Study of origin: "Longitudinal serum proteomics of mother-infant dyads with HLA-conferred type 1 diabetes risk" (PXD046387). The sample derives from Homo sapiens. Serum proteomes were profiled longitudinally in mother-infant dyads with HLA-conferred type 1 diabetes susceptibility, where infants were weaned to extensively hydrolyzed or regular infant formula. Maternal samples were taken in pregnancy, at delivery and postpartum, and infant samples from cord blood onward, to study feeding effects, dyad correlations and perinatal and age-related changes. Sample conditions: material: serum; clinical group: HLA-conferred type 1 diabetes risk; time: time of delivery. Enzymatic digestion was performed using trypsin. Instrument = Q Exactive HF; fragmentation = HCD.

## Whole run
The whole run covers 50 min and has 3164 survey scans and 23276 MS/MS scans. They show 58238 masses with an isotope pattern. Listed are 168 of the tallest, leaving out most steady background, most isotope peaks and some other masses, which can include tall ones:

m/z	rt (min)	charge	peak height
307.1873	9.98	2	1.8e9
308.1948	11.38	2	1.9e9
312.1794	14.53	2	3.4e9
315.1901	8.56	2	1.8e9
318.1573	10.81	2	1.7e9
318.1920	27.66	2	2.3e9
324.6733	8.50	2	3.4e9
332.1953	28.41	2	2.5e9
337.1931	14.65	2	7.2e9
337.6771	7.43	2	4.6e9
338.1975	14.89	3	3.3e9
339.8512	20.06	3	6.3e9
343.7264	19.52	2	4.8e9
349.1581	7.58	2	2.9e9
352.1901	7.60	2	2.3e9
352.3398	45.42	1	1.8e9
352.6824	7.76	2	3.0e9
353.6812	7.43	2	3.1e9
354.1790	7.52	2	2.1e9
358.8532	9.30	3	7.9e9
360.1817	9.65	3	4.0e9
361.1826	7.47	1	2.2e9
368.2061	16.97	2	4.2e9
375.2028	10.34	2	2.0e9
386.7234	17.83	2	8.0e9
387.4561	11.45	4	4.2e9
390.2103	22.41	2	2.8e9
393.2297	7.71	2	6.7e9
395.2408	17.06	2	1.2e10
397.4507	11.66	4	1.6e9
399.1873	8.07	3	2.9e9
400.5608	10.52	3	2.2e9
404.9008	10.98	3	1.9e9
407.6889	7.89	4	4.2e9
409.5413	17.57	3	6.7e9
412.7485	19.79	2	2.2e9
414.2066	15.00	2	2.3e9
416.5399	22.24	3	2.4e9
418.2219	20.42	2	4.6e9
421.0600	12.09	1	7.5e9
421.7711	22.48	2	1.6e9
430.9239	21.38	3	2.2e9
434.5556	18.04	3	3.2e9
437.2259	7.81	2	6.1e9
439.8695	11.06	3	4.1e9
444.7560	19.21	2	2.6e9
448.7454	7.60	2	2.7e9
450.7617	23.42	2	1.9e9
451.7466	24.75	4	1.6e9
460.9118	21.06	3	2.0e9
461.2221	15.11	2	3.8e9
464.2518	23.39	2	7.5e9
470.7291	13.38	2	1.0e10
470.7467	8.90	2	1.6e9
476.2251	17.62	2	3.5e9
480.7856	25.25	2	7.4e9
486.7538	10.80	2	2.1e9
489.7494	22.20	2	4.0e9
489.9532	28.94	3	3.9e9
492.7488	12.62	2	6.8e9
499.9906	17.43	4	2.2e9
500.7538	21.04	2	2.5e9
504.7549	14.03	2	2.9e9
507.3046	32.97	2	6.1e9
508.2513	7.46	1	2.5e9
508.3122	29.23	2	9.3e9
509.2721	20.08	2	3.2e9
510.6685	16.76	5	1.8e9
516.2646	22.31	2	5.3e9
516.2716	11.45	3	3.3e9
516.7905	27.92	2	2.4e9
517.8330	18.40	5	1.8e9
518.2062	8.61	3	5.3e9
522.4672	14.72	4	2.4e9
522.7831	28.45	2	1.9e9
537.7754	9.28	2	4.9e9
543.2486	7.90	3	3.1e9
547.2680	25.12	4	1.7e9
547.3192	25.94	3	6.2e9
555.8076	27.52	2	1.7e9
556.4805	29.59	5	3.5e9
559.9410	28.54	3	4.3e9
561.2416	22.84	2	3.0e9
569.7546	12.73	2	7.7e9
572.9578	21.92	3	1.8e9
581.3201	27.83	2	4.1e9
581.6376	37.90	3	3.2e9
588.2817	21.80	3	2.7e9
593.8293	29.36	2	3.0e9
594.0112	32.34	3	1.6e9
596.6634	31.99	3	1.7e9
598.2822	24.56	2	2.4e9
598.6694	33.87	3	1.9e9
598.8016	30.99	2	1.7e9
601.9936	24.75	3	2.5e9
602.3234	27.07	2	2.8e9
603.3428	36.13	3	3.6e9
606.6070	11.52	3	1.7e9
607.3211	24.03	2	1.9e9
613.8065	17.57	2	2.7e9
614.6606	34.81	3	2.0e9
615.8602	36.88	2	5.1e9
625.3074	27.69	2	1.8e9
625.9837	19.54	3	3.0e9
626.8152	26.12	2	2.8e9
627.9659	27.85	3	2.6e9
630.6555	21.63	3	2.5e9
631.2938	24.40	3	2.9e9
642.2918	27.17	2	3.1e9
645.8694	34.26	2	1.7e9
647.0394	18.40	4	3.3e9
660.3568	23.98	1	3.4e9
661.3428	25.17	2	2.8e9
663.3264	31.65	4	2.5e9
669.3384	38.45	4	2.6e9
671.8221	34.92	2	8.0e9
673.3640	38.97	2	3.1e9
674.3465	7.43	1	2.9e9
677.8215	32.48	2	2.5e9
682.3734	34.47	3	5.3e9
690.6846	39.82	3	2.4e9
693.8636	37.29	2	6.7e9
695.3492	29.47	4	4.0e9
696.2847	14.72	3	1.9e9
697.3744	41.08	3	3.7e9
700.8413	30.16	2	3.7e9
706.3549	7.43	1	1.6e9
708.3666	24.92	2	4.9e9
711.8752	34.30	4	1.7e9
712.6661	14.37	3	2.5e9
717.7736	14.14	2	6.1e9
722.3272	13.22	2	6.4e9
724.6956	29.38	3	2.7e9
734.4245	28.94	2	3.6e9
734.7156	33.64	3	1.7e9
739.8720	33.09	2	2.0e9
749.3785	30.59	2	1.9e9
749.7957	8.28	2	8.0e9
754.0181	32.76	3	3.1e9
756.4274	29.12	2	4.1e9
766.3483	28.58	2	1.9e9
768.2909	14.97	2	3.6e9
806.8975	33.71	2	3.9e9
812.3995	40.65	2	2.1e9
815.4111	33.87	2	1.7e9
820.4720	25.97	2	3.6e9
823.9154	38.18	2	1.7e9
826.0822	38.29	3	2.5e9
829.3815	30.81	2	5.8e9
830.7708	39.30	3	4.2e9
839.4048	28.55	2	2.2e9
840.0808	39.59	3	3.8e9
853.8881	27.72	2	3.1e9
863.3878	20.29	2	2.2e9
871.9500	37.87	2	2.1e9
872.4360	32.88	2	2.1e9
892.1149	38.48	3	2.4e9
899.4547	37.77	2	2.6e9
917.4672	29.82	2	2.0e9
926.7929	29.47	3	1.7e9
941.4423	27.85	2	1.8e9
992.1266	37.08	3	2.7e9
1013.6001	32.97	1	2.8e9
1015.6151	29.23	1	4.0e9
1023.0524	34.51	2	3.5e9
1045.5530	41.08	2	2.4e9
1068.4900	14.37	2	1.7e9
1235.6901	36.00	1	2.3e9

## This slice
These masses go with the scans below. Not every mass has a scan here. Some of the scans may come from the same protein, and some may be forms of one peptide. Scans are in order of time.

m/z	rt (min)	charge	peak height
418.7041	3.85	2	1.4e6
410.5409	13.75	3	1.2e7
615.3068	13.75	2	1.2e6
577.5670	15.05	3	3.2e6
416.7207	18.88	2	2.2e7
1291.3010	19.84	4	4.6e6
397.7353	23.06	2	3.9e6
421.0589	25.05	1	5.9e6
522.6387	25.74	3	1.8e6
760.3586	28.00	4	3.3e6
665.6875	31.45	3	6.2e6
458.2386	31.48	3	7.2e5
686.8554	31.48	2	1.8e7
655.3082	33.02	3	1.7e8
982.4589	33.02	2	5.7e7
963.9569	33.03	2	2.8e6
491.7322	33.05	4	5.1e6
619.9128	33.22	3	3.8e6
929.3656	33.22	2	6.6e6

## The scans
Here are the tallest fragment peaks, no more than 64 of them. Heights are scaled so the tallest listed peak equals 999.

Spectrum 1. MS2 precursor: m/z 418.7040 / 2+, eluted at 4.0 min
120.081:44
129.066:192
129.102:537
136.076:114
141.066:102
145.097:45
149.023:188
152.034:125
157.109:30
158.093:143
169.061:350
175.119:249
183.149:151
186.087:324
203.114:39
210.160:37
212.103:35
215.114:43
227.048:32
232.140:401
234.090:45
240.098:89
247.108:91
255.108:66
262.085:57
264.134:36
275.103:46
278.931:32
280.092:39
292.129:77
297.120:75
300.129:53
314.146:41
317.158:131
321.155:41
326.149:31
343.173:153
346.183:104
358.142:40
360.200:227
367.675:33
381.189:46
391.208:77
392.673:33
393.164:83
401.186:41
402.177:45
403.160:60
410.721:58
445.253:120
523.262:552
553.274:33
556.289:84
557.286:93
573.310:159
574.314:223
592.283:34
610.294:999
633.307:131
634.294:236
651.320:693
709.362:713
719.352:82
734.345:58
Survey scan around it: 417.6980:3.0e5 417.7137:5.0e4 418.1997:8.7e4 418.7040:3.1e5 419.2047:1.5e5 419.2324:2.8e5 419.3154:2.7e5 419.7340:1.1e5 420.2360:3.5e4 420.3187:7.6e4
Plausible peptides:
  GQQYQGR - almost certain
Protein: Prothrombin (F2, P00734)
Identified fragments:
| m/z | ion |
|---|---|
| 651.320 | y5 |
| 523.262 | y4 |
| 232.140 | y2 |
| 169.061 | b2-NH3 |
| 186.087 | b2 |
| 175.119 | y1 |
| 634.294 | y5-NH3 |
| 360.200 | y3 |
| 343.173 | y3-NH3 |
| 158.093 | a2 |
| 136.076 | imm. Y |
| 297.120 | b3-NH3 |
| 215.114 | y2-NH3 |
| 314.146 | b3 |
| 157.109 | y1-H2O |

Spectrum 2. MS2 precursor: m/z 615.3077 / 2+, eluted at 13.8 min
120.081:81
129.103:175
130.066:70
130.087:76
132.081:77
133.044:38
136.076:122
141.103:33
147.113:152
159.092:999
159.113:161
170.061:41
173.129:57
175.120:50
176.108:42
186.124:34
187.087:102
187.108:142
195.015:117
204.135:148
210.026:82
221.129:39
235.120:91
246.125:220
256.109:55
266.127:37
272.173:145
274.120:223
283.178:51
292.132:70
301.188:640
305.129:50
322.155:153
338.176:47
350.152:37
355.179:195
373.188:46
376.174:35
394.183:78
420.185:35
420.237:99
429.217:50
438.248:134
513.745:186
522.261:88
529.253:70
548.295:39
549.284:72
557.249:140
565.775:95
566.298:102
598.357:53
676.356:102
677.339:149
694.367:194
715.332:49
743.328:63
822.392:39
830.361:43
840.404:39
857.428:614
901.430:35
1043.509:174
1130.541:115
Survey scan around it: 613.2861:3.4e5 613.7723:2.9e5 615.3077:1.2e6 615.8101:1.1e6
Plausible peptides:
  VSWYQQHPGK - almost certain
Protein: Immunoglobulin lambda variable 2-11 (IGLV2-11, P01706) (or a close relative)
Identified fragments:
| m/z | ion |
|---|---|
| 159.092 | imm. W |
| 301.188 | y3 |
| 857.428 | y7 |
| 274.120 | internal SW |
| 246.125 | internal SW-CO |
| 355.179 | b3-H2O |
| 694.367 | y6 |
| 513.745 | b8^2+ |
| 129.103 | y1-H2O |
| 1043.509 | y8 |
| 159.113 | a2 |
| 322.155 | internal WY-CO |
| 147.113 | y1 |
| 677.339 | y6-NH3 |
| 204.135 | y2 |
| 187.108 | b2 |
| 557.249 | internal YQQH |
| 438.248 | y4 |
| 136.076 | imm. Y |
| 1130.541 | y9 |
| 420.237 | y4-H2O |
| 565.775 | y9^2+ |
| 235.120 | internal HP |
| 522.261 | y8^2+ |
| 394.183 | internal QQH |
| 130.087 | y1-NH3 |
| 549.284 | y5-NH3 |
| 292.132 | internal YQ |
| 256.109 | internal SW-H2O |
| 283.178 | y3-H2O |
| 429.217 | y7^2+ |
| 373.188 | b3 |
| 840.404 | y7-NH3 |
| 266.127 | internal QH |
| 350.152 | internal WY |
| 186.124 | y2-H2O |

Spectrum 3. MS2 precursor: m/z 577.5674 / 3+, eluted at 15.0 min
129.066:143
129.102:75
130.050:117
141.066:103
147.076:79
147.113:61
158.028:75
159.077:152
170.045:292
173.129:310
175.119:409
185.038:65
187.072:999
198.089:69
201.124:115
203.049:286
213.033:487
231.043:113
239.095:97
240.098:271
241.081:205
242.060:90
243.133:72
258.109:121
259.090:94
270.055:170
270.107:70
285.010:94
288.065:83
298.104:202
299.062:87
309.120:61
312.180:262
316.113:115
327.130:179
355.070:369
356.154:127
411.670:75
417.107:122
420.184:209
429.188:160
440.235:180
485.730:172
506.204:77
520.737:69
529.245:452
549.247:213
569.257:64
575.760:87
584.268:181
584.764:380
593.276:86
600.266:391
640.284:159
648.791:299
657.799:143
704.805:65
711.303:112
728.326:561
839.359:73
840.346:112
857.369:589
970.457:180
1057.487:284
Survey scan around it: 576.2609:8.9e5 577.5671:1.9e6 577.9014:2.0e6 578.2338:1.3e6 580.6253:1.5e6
Plausible peptides:
  C[Pyro-carbamidomethyl]SGEEQSLEQC[Carbamidomethyl]QHR - more likely than not
Protein: CD5 antigen-like (CD5L, O43866), if the peptide is right
Identified fragments:
| m/z | ion |
|---|---|
| 187.072 | internal GE |
| 857.369 | y6 |
| 728.326 | y5 |
| 213.033 | b2-H2O |
| 529.245 | y8^2+ |
| 175.119 | y1 |
| 600.266 | y4 |
| 584.764 | y9-NH3^2+ |
| 173.129 | internal SL-CO |
| 648.791 | y10-H2O^2+ |
| 203.049 | a2 |
| 1057.487 | y8 |
| 240.098 | internal EQ-H2O |
| 312.180 | y2 |
| 420.184 | y6-H2O^2+ |
| 241.081 | internal EE-H2O |
| 298.104 | internal GEE-H2O |
| 584.268 | y9-H2O^2+ |
| 440.235 | y3 |
| 970.457 | y7 |
| 485.730 | y7^2+ |
| 270.055 | b3-H2O |
| 429.188 | y6^2+ |
| 159.077 | internal GE-CO |
| 657.799 | y10^2+ |
| 356.154 | y5-NH3^2+ |
| 417.107 | b4 |
| 258.109 | internal EQ |
| 201.124 | internal SL |
| 316.113 | internal GEE |
| 231.043 | b2 |
| 711.303 | y5-NH3 |
| 840.346 | y6-NH3 |
| 259.090 | internal EE |
| 593.276 | y9^2+ |
| 288.065 | b3 |
| 839.359 | y6-H2O |
| 243.133 | internal LE |
| 520.737 | y8-NH3^2+ |

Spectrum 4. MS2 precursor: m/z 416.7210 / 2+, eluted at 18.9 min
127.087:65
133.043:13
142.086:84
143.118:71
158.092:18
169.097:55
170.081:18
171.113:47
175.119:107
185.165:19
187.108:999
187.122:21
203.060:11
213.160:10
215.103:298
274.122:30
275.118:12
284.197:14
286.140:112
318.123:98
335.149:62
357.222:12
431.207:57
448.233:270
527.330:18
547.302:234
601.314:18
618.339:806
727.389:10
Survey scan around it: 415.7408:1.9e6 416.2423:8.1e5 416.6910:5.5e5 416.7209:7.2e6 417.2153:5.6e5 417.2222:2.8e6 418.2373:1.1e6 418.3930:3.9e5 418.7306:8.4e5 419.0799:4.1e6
Plausible peptides:
  DVAVLC[Carbamidomethyl]R - almost certain
Protein: CD5 antigen-like (CD5L, O43866)
Identified fragments:
| m/z | ion |
|---|---|
| 187.108 | a2 |
| 618.339 | y5 |
| 215.103 | b2 |
| 448.233 | y3 |
| 547.302 | y4 |
| 286.140 | b3 |
| 175.119 | y1 |
| 318.123 | y2-NH3 |
| 143.118 | internal VA-CO |
| 335.149 | y2 |
| 431.207 | y3-NH3 |
| 171.113 | internal VA |
| 274.122 | internal LC[Carbamidomethyl] |
| 185.165 | internal VL-CO |
| 158.092 | y1-NH3 |
| 601.314 | y5-NH3 |
| 284.197 | internal AVL |
| 133.043 | imm. C(cam) |
| 213.160 | internal VL |

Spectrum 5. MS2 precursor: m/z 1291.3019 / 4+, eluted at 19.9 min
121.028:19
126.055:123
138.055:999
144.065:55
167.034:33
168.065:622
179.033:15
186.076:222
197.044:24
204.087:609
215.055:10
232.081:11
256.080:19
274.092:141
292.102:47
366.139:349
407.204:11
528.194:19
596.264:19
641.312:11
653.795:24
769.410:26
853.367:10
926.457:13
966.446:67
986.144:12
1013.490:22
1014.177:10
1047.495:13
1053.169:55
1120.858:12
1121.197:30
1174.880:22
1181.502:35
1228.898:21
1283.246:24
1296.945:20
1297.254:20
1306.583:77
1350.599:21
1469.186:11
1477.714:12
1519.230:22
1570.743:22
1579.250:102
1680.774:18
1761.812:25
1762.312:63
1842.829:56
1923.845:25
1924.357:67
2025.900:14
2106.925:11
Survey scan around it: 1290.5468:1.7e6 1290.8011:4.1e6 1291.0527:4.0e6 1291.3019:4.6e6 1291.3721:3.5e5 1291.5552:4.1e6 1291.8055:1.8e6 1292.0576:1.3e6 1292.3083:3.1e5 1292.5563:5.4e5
Plausible peptides:
  SRYPHKPEINSTTHPGADLQENFC[Carbamidomethyl]R plus an N-glycan near 2206 Da; its composition is open, taking the precursor as the M+2 isotope peak - highly likely
Protein: Prothrombin (F2, P00734)
Identified fragments:
| m/z | ion |
|---|---|
| 138.055 | HexNAc fragment oxonium |
| 168.065 | HexNAc-2H2O oxonium |
| 204.087 | HexNAc oxonium |
| 366.139 | HexHexNAc oxonium |
| 186.076 | HexNAc-H2O oxonium |
| 274.092 | NeuAc-H2O oxonium |
| 1579.250 | Y1^2+ |
| 1306.583 | y11 |
| 966.446 | y7 |
| 1924.357 | Y5^2+ 13C |
| 1762.312 | Y3^2+ 13C |
| 1842.829 | Y4^2+ |
| 144.065 | HexNAc fragment oxonium |
| 1053.169 | Y1^3+ |
| 292.102 | NeuAc oxonium |
| 1121.197 | Y2^3+ 13C |
| 769.410 | b6 |
| 1923.845 | Y5^2+ |
| 1761.812 | Y3^2+ |
| 653.795 | y11^2+ |
| 1174.880 | Y3^3+ |
| 1228.898 | Y4^3+ |
| 596.264 | y4 |
| 528.194 | Hex2HexNAc oxonium |
| 1680.774 | Y2^2+ |
| 1120.858 | Y2^3+ |
| 1477.714 | Y0^2+ |
| 407.204 | b3 |
| 641.312 | b5 |
| 853.367 | y6 |

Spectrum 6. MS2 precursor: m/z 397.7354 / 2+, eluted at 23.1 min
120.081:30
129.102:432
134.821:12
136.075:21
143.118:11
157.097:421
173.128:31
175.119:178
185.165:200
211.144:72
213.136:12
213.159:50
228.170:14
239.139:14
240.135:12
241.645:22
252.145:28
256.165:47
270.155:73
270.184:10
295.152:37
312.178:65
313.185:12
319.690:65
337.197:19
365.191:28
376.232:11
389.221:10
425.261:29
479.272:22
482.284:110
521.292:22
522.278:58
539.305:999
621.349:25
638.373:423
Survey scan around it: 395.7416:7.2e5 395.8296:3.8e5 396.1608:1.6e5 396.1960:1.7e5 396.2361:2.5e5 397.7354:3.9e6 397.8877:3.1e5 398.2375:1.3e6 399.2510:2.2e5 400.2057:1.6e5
Plausible peptides:
  [Carbamyl]-LVGGLHR - more likely than not
Protein: CD5 antigen-like (CD5L, O43866), if the peptide is right
Identified fragments:
| m/z | ion |
|---|---|
| 539.305 | y5 |
| 129.102 | a1 |
| 638.373 | y6 |
| 157.097 | b1 |
| 175.119 | y1 |
| 482.284 | y4 |
| 270.155 | y5^2+ |
| 312.178 | y2 |
| 319.690 | y6^2+ |
| 522.278 | y5-NH3 |
| 256.165 | b2 |
| 295.152 | y2-NH3 |
| 425.261 | y3 |
| 365.191 | internal GGLH |
| 621.349 | y6-NH3 |
| 241.645 | y4^2+ |
| 228.170 | a2 |
| 313.185 | b3 |
| 389.221 | precursor-NH3^2+ |

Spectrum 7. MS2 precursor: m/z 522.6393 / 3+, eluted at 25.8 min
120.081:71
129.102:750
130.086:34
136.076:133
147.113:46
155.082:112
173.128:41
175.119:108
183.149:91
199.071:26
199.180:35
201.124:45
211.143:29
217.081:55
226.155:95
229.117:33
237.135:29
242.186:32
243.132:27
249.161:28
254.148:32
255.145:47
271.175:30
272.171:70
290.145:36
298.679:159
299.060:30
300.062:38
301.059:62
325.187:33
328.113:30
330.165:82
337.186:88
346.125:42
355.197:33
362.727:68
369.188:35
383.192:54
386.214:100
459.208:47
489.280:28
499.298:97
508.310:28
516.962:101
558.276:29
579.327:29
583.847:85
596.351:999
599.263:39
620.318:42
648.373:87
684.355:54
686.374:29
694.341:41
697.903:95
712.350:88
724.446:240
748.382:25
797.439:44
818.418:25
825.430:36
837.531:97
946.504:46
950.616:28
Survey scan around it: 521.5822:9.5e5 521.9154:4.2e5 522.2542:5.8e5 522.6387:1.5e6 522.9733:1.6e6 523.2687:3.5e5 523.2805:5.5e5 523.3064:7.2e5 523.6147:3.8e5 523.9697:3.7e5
Plausible peptides:
  [Carbamyl]-KVESELIKPINPR - highly likely
Protein: Vitamin K-dependent protein S (PROS1, P07225)
Identified fragments:
| m/z | ion |
|---|---|
| 596.351 | y5 |
| 724.446 | y6 |
| 298.679 | y5^2+ |
| 175.119 | y1 |
| 516.962 | precursor-NH3^3+ |
| 386.214 | y3 |
| 499.298 | y4 |
| 837.531 | y7 |
| 697.903 | y12^2+ |
| 226.155 | internal KP |
| 183.149 | internal PI-CO |
| 712.350 | b6-NH3 |
| 648.373 | y11^2+ |
| 583.847 | y10^2+ |
| 330.165 | internal SEL |
| 272.171 | y2 |
| 362.727 | y6^2+ |
| 217.081 | internal ES |
| 383.192 | b3-NH3 |
| 255.145 | y2-NH3 |
| 459.208 | internal ESEL |
| 201.124 | internal VE-CO |
| 346.125 | internal ESE |
| 599.263 | b5-NH3 |
| 825.430 | b7-NH3 |
| 369.188 | y3-NH3 |
| 325.187 | internal PIN |
| 229.117 | internal VE |
| 242.186 | internal IK |
| 254.148 | b2-NH3 |
| 328.113 | internal ESE-H2O |
| 271.175 | b2 |
| 579.327 | y5-NH3 |
| 211.143 | internal PI |
| 950.616 | y8 |
| 243.132 | internal EL |
| 199.071 | internal ES-H2O |

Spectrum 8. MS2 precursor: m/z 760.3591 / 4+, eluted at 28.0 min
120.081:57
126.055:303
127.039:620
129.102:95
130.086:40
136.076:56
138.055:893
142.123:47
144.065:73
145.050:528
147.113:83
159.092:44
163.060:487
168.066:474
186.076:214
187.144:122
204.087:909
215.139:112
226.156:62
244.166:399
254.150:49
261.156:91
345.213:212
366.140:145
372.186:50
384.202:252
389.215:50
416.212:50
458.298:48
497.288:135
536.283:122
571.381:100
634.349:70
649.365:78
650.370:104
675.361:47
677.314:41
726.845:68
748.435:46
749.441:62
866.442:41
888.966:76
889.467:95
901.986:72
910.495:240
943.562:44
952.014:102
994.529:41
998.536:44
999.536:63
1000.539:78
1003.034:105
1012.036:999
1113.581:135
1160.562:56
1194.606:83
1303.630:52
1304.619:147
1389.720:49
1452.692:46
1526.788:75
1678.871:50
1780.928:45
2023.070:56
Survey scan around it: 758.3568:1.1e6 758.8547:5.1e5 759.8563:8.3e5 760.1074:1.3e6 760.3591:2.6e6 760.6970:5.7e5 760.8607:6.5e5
Plausible peptides:
  VFHIHN[Glycan:HexNAc2Hex5]ESWVLLTPK via the M+2 peak - highly likely
Protein: Attractin (ATRN, O75882)
Identified fragments:
| m/z | ion |
|---|---|
| 1012.036 | Y1^2+ |
| 204.087 | HexNAc oxonium |
| 138.055 | HexNAc fragment oxonium |
| 168.066 | HexNAc-2H2O oxonium |
| 244.166 | y2 |
| 384.202 | b3 |
| 910.495 | Y0^2+ |
| 186.076 | HexNAc-H2O oxonium |
| 345.213 | y3 |
| 366.140 | HexHexNAc oxonium |
| 497.288 | b4 |
| 1113.581 | Y2^2+ |
| 187.144 | internal LT-CO |
| 215.139 | internal LT |
| 571.381 | y5 |
| 129.102 | y1-H2O |
| 1194.606 | Y3^2+ |
| 147.113 | y1 |
| 144.065 | HexNAc fragment oxonium |
| 634.349 | b5 |
| 226.156 | y2-H2O |
| 120.081 | imm. F |
| 2023.070 | Y1 |
| 458.298 | y4 |
| 943.562 | y8 |
| 159.092 | imm. W |
| 130.086 | y1-NH3 |

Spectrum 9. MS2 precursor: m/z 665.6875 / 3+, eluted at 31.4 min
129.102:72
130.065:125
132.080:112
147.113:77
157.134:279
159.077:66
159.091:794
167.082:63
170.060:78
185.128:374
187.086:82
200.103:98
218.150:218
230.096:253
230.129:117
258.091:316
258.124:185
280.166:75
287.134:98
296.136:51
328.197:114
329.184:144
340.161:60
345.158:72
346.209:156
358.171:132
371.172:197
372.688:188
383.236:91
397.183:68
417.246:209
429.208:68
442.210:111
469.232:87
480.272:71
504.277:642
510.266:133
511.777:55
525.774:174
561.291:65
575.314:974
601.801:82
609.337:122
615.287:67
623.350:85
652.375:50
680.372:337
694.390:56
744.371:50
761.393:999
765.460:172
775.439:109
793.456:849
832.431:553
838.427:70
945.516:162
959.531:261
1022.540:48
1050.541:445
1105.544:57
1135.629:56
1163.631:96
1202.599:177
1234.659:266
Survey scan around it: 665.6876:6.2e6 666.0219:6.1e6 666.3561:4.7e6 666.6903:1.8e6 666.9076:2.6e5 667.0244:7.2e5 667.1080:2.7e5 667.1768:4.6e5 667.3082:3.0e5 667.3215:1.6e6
Plausible peptides:
  LAVTTHGLPC[Carbamidomethyl]LAWASAQAK - almost certain
Protein: Prothrombin (F2, P00734)
Identified fragments:
| m/z | ion |
|---|---|
| 761.393 | y7 |
| 575.314 | y6 |
| 793.456 | b8 |
| 159.091 | imm. W |
| 504.277 | y5 |
| 832.431 | y8 |
| 1050.541 | b10 |
| 185.128 | b2 |
| 680.372 | b7 |
| 258.091 | internal PC[Carbamidomethyl] |
| 157.134 | a2 |
| 1234.659 | b12 |
| 230.096 | internal PC[Carbamidomethyl]-CO |
| 218.150 | y2 |
| 417.246 | y4 |
| 371.172 | internal LPC[Carbamidomethyl] |
| 372.688 | y7-NH3^2+ |
| 258.124 | internal AW |
| 1202.599 | y11 |
| 525.774 | b10^2+ |
| 765.460 | a8 |
| 945.516 | y9 |
| 346.209 | y3 |
| 329.184 | y3-NH3 |
| 358.171 | internal ASAQ |
| 230.129 | internal AW-CO |
| 328.197 | y3-H2O |
| 442.210 | internal PC[Carbamidomethyl]LA |
| 775.439 | b8-H2O |
| 287.134 | internal SAQ |
| 200.103 | internal AQ |
| 1163.631 | b11 |
| 623.350 | b6 |
| 601.801 | y11^2+ |
| 147.113 | y1 |
| 129.102 | y1-H2O |
| 345.158 | internal C[Carbamidomethyl]LA |
| 397.183 | internal TTHG |
| 159.077 | internal AS |
| 340.161 | internal TTH |
| 1105.544 | y10 |
| 1135.629 | a11 |
| 296.136 | internal THG |
| 744.371 | y7-NH3 |
| 652.375 | a7 |
| 1022.540 | a10 |

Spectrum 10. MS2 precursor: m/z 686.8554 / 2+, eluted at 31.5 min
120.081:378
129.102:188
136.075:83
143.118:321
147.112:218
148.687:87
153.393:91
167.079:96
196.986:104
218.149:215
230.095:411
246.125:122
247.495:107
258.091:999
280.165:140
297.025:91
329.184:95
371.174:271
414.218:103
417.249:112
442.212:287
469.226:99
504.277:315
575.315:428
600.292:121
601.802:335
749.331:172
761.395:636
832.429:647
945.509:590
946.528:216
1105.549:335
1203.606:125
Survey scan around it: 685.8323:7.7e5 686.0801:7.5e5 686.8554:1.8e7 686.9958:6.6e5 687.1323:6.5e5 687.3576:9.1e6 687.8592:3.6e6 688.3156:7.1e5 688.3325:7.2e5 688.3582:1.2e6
Against scan 9, the neutral mass is about 622.34 Da lighter. The peaks in common include scan 9's y4, y5, y6, y7, y8, y9, y10 and y11^2+.
Plausible peptides:
  GLPC[Carbamidomethyl]LAWASAQAK - almost certain
Protein: Prothrombin (F2, P00734)
Identified fragments:
| m/z | ion |
|---|---|
| 258.091 | internal PC[Carbamidomethyl] |
| 832.429 | y8 |
| 761.395 | y7 |
| 945.509 | y9 |
| 575.315 | y6 |
| 230.095 | internal PC[Carbamidomethyl]-CO |
| 1105.549 | y10 |
| 601.802 | y11^2+ |
| 143.118 | a2 |
| 504.277 | y5 |
| 442.212 | internal PC[Carbamidomethyl]LA |
| 371.174 | internal LPC[Carbamidomethyl] |
| 147.112 | y1 |
| 218.149 | y2 |
| 129.102 | y1-H2O |
| 417.249 | y4 |
| 329.184 | y3-NH3 |

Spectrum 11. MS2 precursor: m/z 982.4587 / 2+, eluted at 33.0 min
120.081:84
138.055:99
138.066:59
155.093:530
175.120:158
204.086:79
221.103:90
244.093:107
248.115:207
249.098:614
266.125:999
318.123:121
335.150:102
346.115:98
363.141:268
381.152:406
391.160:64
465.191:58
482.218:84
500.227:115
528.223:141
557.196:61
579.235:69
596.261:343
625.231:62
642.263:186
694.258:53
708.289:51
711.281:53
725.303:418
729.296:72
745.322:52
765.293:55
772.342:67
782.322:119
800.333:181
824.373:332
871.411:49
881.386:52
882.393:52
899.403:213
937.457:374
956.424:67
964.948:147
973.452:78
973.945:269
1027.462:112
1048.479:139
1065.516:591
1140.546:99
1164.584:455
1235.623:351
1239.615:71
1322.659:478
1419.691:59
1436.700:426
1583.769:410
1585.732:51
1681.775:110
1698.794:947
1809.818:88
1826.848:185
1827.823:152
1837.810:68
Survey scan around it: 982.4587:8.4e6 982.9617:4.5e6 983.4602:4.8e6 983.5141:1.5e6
Plausible peptides:
  HQDFNSAVQLVENFC[Carbamidomethyl]R - almost certain
Protein: Prothrombin (F2, P00734)
Identified fragments:
| m/z | ion |
|---|---|
| 266.125 | b2 |
| 1698.794 | y14 |
| 249.098 | b2-NH3 |
| 1065.516 | y8 |
| 1322.659 | y11 |
| 1164.584 | y9 |
| 1436.700 | y12 |
| 725.303 | y5 |
| 1583.769 | y13 |
| 381.152 | b3 |
| 937.457 | y7 |
| 1235.623 | y10 |
| 596.261 | y4 |
| 824.373 | y6 |
| 973.945 | precursor-NH3^2+ |
| 363.141 | b3-H2O |
| 899.403 | b8 |
| 248.115 | b2-H2O |
| 642.263 | b5 |
| 1826.848 | y15 |
| 800.333 | b7 |
| 175.120 | y1 |
| 528.223 | b4 |
| 318.123 | y2-NH3 |
| 782.322 | b7-H2O |
| 500.227 | a4 |
| 1027.462 | b9 |
| 1681.775 | y14-NH3 |
| 244.093 | internal QD |
| 335.150 | y2 |
| 1140.546 | b10 |
| 1809.818 | y15-NH3 |
| 120.081 | imm. F |
| 482.218 | y3 |
| 973.452 | precursor-H2O^2+ |
| 729.296 | b6 |
| 1239.615 | b11 |
| 579.235 | y4-NH3 |
| 772.342 | a7 |
| 391.160 | internal QDF |
| 625.231 | b5-NH3 |
| 465.191 | y3-NH3 |
| 711.281 | b6-H2O |
| 882.393 | b8-H2O 13C |
| 881.386 | b8-H2O |
| 871.411 | a8 |

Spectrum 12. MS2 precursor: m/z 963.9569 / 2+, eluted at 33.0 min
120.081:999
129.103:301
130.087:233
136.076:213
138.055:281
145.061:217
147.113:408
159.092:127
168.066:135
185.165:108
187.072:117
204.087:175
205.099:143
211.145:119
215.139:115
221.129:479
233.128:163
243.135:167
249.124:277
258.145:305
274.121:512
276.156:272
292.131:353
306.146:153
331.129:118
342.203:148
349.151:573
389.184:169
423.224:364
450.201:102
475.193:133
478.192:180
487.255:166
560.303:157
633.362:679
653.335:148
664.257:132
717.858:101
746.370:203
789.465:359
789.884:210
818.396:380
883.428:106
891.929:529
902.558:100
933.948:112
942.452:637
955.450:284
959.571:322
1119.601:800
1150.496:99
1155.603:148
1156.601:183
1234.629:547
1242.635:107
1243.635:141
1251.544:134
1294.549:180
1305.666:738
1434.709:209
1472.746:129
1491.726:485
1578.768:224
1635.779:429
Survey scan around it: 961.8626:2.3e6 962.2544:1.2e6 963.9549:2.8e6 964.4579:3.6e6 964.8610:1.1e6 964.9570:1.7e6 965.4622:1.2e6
Plausible peptides:
  [Carbamyl]-TFGSGEADC[Carbamidomethyl]GLRPLFEK - highly likely
Protein: Prothrombin (F2, P00734)
Identified fragments:
| m/z | ion |
|---|---|
| 120.081 | imm. F |
| 1119.601 | y9 |
| 1305.666 | y11 |
| 633.362 | y5 |
| 349.151 | b3 |
| 1234.629 | y10 |
| 891.929 | y16^2+ |
| 274.121 | b2-H2O |
| 1491.726 | y13 |
| 1635.779 | y15 |
| 147.113 | y1 |
| 818.396 | y15^2+ |
| 423.224 | y3 |
| 789.465 | y6 |
| 292.131 | b2 |
| 959.571 | y8 |
| 258.145 | y2-H2O |
| 129.103 | y1-H2O |
| 955.450 | precursor-NH3^2+ |
| 276.156 | y2 |
| 130.087 | y1-NH3 |
| 1578.768 | y14 |
| 145.061 | b1 |
| 789.884 | y14^2+ |
| 1434.709 | y12 |
| 746.370 | y13^2+ |
| 1294.549 | b12 |
| 487.255 | internal PLFE |
| 560.303 | y9^2+ |
| 653.335 | y11^2+ |
| 205.099 | internal FG |
| 475.193 | b5-H2O |
| 211.145 | internal PL |
| 187.072 | internal GE |
| 717.858 | y12^2+ |

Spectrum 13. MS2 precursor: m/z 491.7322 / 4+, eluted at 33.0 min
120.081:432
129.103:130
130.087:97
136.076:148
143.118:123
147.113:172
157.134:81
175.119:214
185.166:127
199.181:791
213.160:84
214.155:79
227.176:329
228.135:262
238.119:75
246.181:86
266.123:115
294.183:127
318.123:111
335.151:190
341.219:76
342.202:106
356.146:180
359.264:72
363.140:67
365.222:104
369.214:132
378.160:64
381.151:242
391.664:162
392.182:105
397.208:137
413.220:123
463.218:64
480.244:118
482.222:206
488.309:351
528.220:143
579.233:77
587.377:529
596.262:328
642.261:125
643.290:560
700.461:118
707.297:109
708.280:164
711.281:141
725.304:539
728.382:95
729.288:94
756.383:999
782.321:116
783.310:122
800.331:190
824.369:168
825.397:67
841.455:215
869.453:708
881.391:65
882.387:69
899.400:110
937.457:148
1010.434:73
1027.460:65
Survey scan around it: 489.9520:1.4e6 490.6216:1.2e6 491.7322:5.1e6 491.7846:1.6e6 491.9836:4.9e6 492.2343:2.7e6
Same neutral mass as scan 11, at another charge and at about the same time. Shared peaks include that scan's b9, y1, y2, y3, y4, y5, y6 and y7.
Plausible peptides:
  HQDFNSAVQLVENFC[Carbamidomethyl]R - almost certain
Protein: Prothrombin (F2, P00734)
Identified fragments:
| m/z | ion |
|---|---|
| 725.304 | y5 |
| 120.081 | imm. F |
| 596.262 | y4 |
| 381.151 | b3 |
| 175.119 | y1 |
| 482.222 | y3 |
| 335.151 | y2 |
| 800.331 | b7 |
| 356.146 | b6-H2O^2+ |
| 824.369 | y6 |
| 708.280 | y5-NH3 |
| 391.664 | b7-H2O^2+ |
| 937.457 | y7 |
| 528.220 | b4 |
| 711.281 | b6-H2O |
| 642.261 | b5 |
| 783.310 | b7-NH3 |
| 782.321 | b7-H2O |
| 266.123 | b2 |
| 318.123 | y2-NH3 |
| 899.400 | b8 |
| 707.297 | y5-H2O |
| 342.202 | internal LVE |
| 729.288 | b6 |
| 579.233 | y4-NH3 |
| 341.219 | internal VQL |
| 1010.434 | b9-NH3 |
| 882.387 | b8-H2O 13C |
| 363.140 | b3-H2O |
| 1027.460 | b9 |
| 881.391 | b8-H2O |

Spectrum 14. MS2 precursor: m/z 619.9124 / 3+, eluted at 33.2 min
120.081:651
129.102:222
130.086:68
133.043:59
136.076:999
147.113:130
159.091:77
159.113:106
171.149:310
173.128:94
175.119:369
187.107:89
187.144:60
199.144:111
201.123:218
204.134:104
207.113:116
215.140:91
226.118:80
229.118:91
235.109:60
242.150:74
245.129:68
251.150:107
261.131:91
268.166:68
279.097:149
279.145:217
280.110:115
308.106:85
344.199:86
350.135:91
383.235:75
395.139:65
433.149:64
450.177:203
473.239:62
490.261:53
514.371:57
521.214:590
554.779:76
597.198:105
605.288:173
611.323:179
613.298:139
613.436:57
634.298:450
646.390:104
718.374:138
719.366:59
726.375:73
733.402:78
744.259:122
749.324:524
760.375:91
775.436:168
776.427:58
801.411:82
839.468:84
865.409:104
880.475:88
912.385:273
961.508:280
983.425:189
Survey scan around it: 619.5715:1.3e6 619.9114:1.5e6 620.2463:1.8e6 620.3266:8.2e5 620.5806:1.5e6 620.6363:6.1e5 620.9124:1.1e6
Plausible peptides:
  C[Carbamidomethyl]FSSDFMAYDIAC[Carbamidomethyl]DR - almost certain
Protein: Attractin (ATRN, O75882)
Identified fragments:
| m/z | ion |
|---|---|
| 136.076 | imm. Y |
| 120.081 | imm. F |
| 521.214 | y4 |
| 749.324 | y6 |
| 634.298 | y5 |
| 175.119 | y1 |
| 912.385 | y7 |
| 201.123 | internal DI-CO |
| 450.177 | y3 |
| 983.425 | y8 |
| 279.097 | internal YD |
| 744.259 | b6 |
| 207.113 | internal FS-CO |
| 280.110 | a2 |
| 597.198 | b5 |
| 229.118 | internal DI |
| 350.135 | internal SDF |
| 308.106 | b2 |
| 395.139 | b3 |
| 433.149 | y3-NH3 |
| 235.109 | internal FS |
| 133.043 | a1 |

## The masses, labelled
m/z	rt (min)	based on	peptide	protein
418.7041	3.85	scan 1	GQQYQGR	F2
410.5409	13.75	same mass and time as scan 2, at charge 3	VSWYQQHPGK	IGLV2-11 (or a close relative)
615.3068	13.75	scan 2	VSWYQQHPGK	IGLV2-11 (or a close relative)
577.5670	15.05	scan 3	C[Pyro-carbamidomethyl]SGEEQSLEQC[Carbamidomethyl]QHR (uncertain)	CD5L, if the peptide is right
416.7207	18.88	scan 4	DVAVLC[Carbamidomethyl]R	CD5L
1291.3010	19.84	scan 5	SRYPHKPEINSTTHPGADLQENFC[Carbamidomethyl]R carrying about 2206 Da of N-glycan of unsettled composition, taking the precursor as the M+2 isotope peak	F2
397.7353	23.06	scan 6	[Carbamyl]-LVGGLHR (uncertain)	CD5L, if the peptide is right
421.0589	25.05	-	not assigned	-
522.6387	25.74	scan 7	[Carbamyl]-KVESELIKPINPR	PROS1
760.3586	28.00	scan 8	VFHIHN[Glycan:HexNAc2Hex5]ESWVLLTPK via the M+2 peak	ATRN
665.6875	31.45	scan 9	LAVTTHGLPC[Carbamidomethyl]LAWASAQAK	F2
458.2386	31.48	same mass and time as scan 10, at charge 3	GLPC[Carbamidomethyl]LAWASAQAK	F2
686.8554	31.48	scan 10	GLPC[Carbamidomethyl]LAWASAQAK	F2
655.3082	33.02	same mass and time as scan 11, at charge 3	HQDFNSAVQLVENFC[Carbamidomethyl]R	F2
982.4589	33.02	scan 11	HQDFNSAVQLVENFC[Carbamidomethyl]R	F2
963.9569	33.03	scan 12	[Carbamyl]-TFGSGEADC[Carbamidomethyl]GLRPLFEK	F2
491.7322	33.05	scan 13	HQDFNSAVQLVENFC[Carbamidomethyl]R	F2
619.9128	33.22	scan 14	C[Carbamidomethyl]FSSDFMAYDIAC[Carbamidomethyl]DR	ATRN
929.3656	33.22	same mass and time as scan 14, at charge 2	C[Carbamidomethyl]FSSDFMAYDIAC[Carbamidomethyl]DR	ATRN

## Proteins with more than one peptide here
- Scans 1, 5, 9, 10, 11, 12 and 13: 6 peptides of Prothrombin (F2, P00734). These scans cover residues 134-158, 218-243, 248-263 and 328-344 of its 622 residues.
- Scans 8 and 14: 2 peptides of Attractin (ATRN, O75882). These scans cover residues 423-437 and 585-599 of its 1429 residues.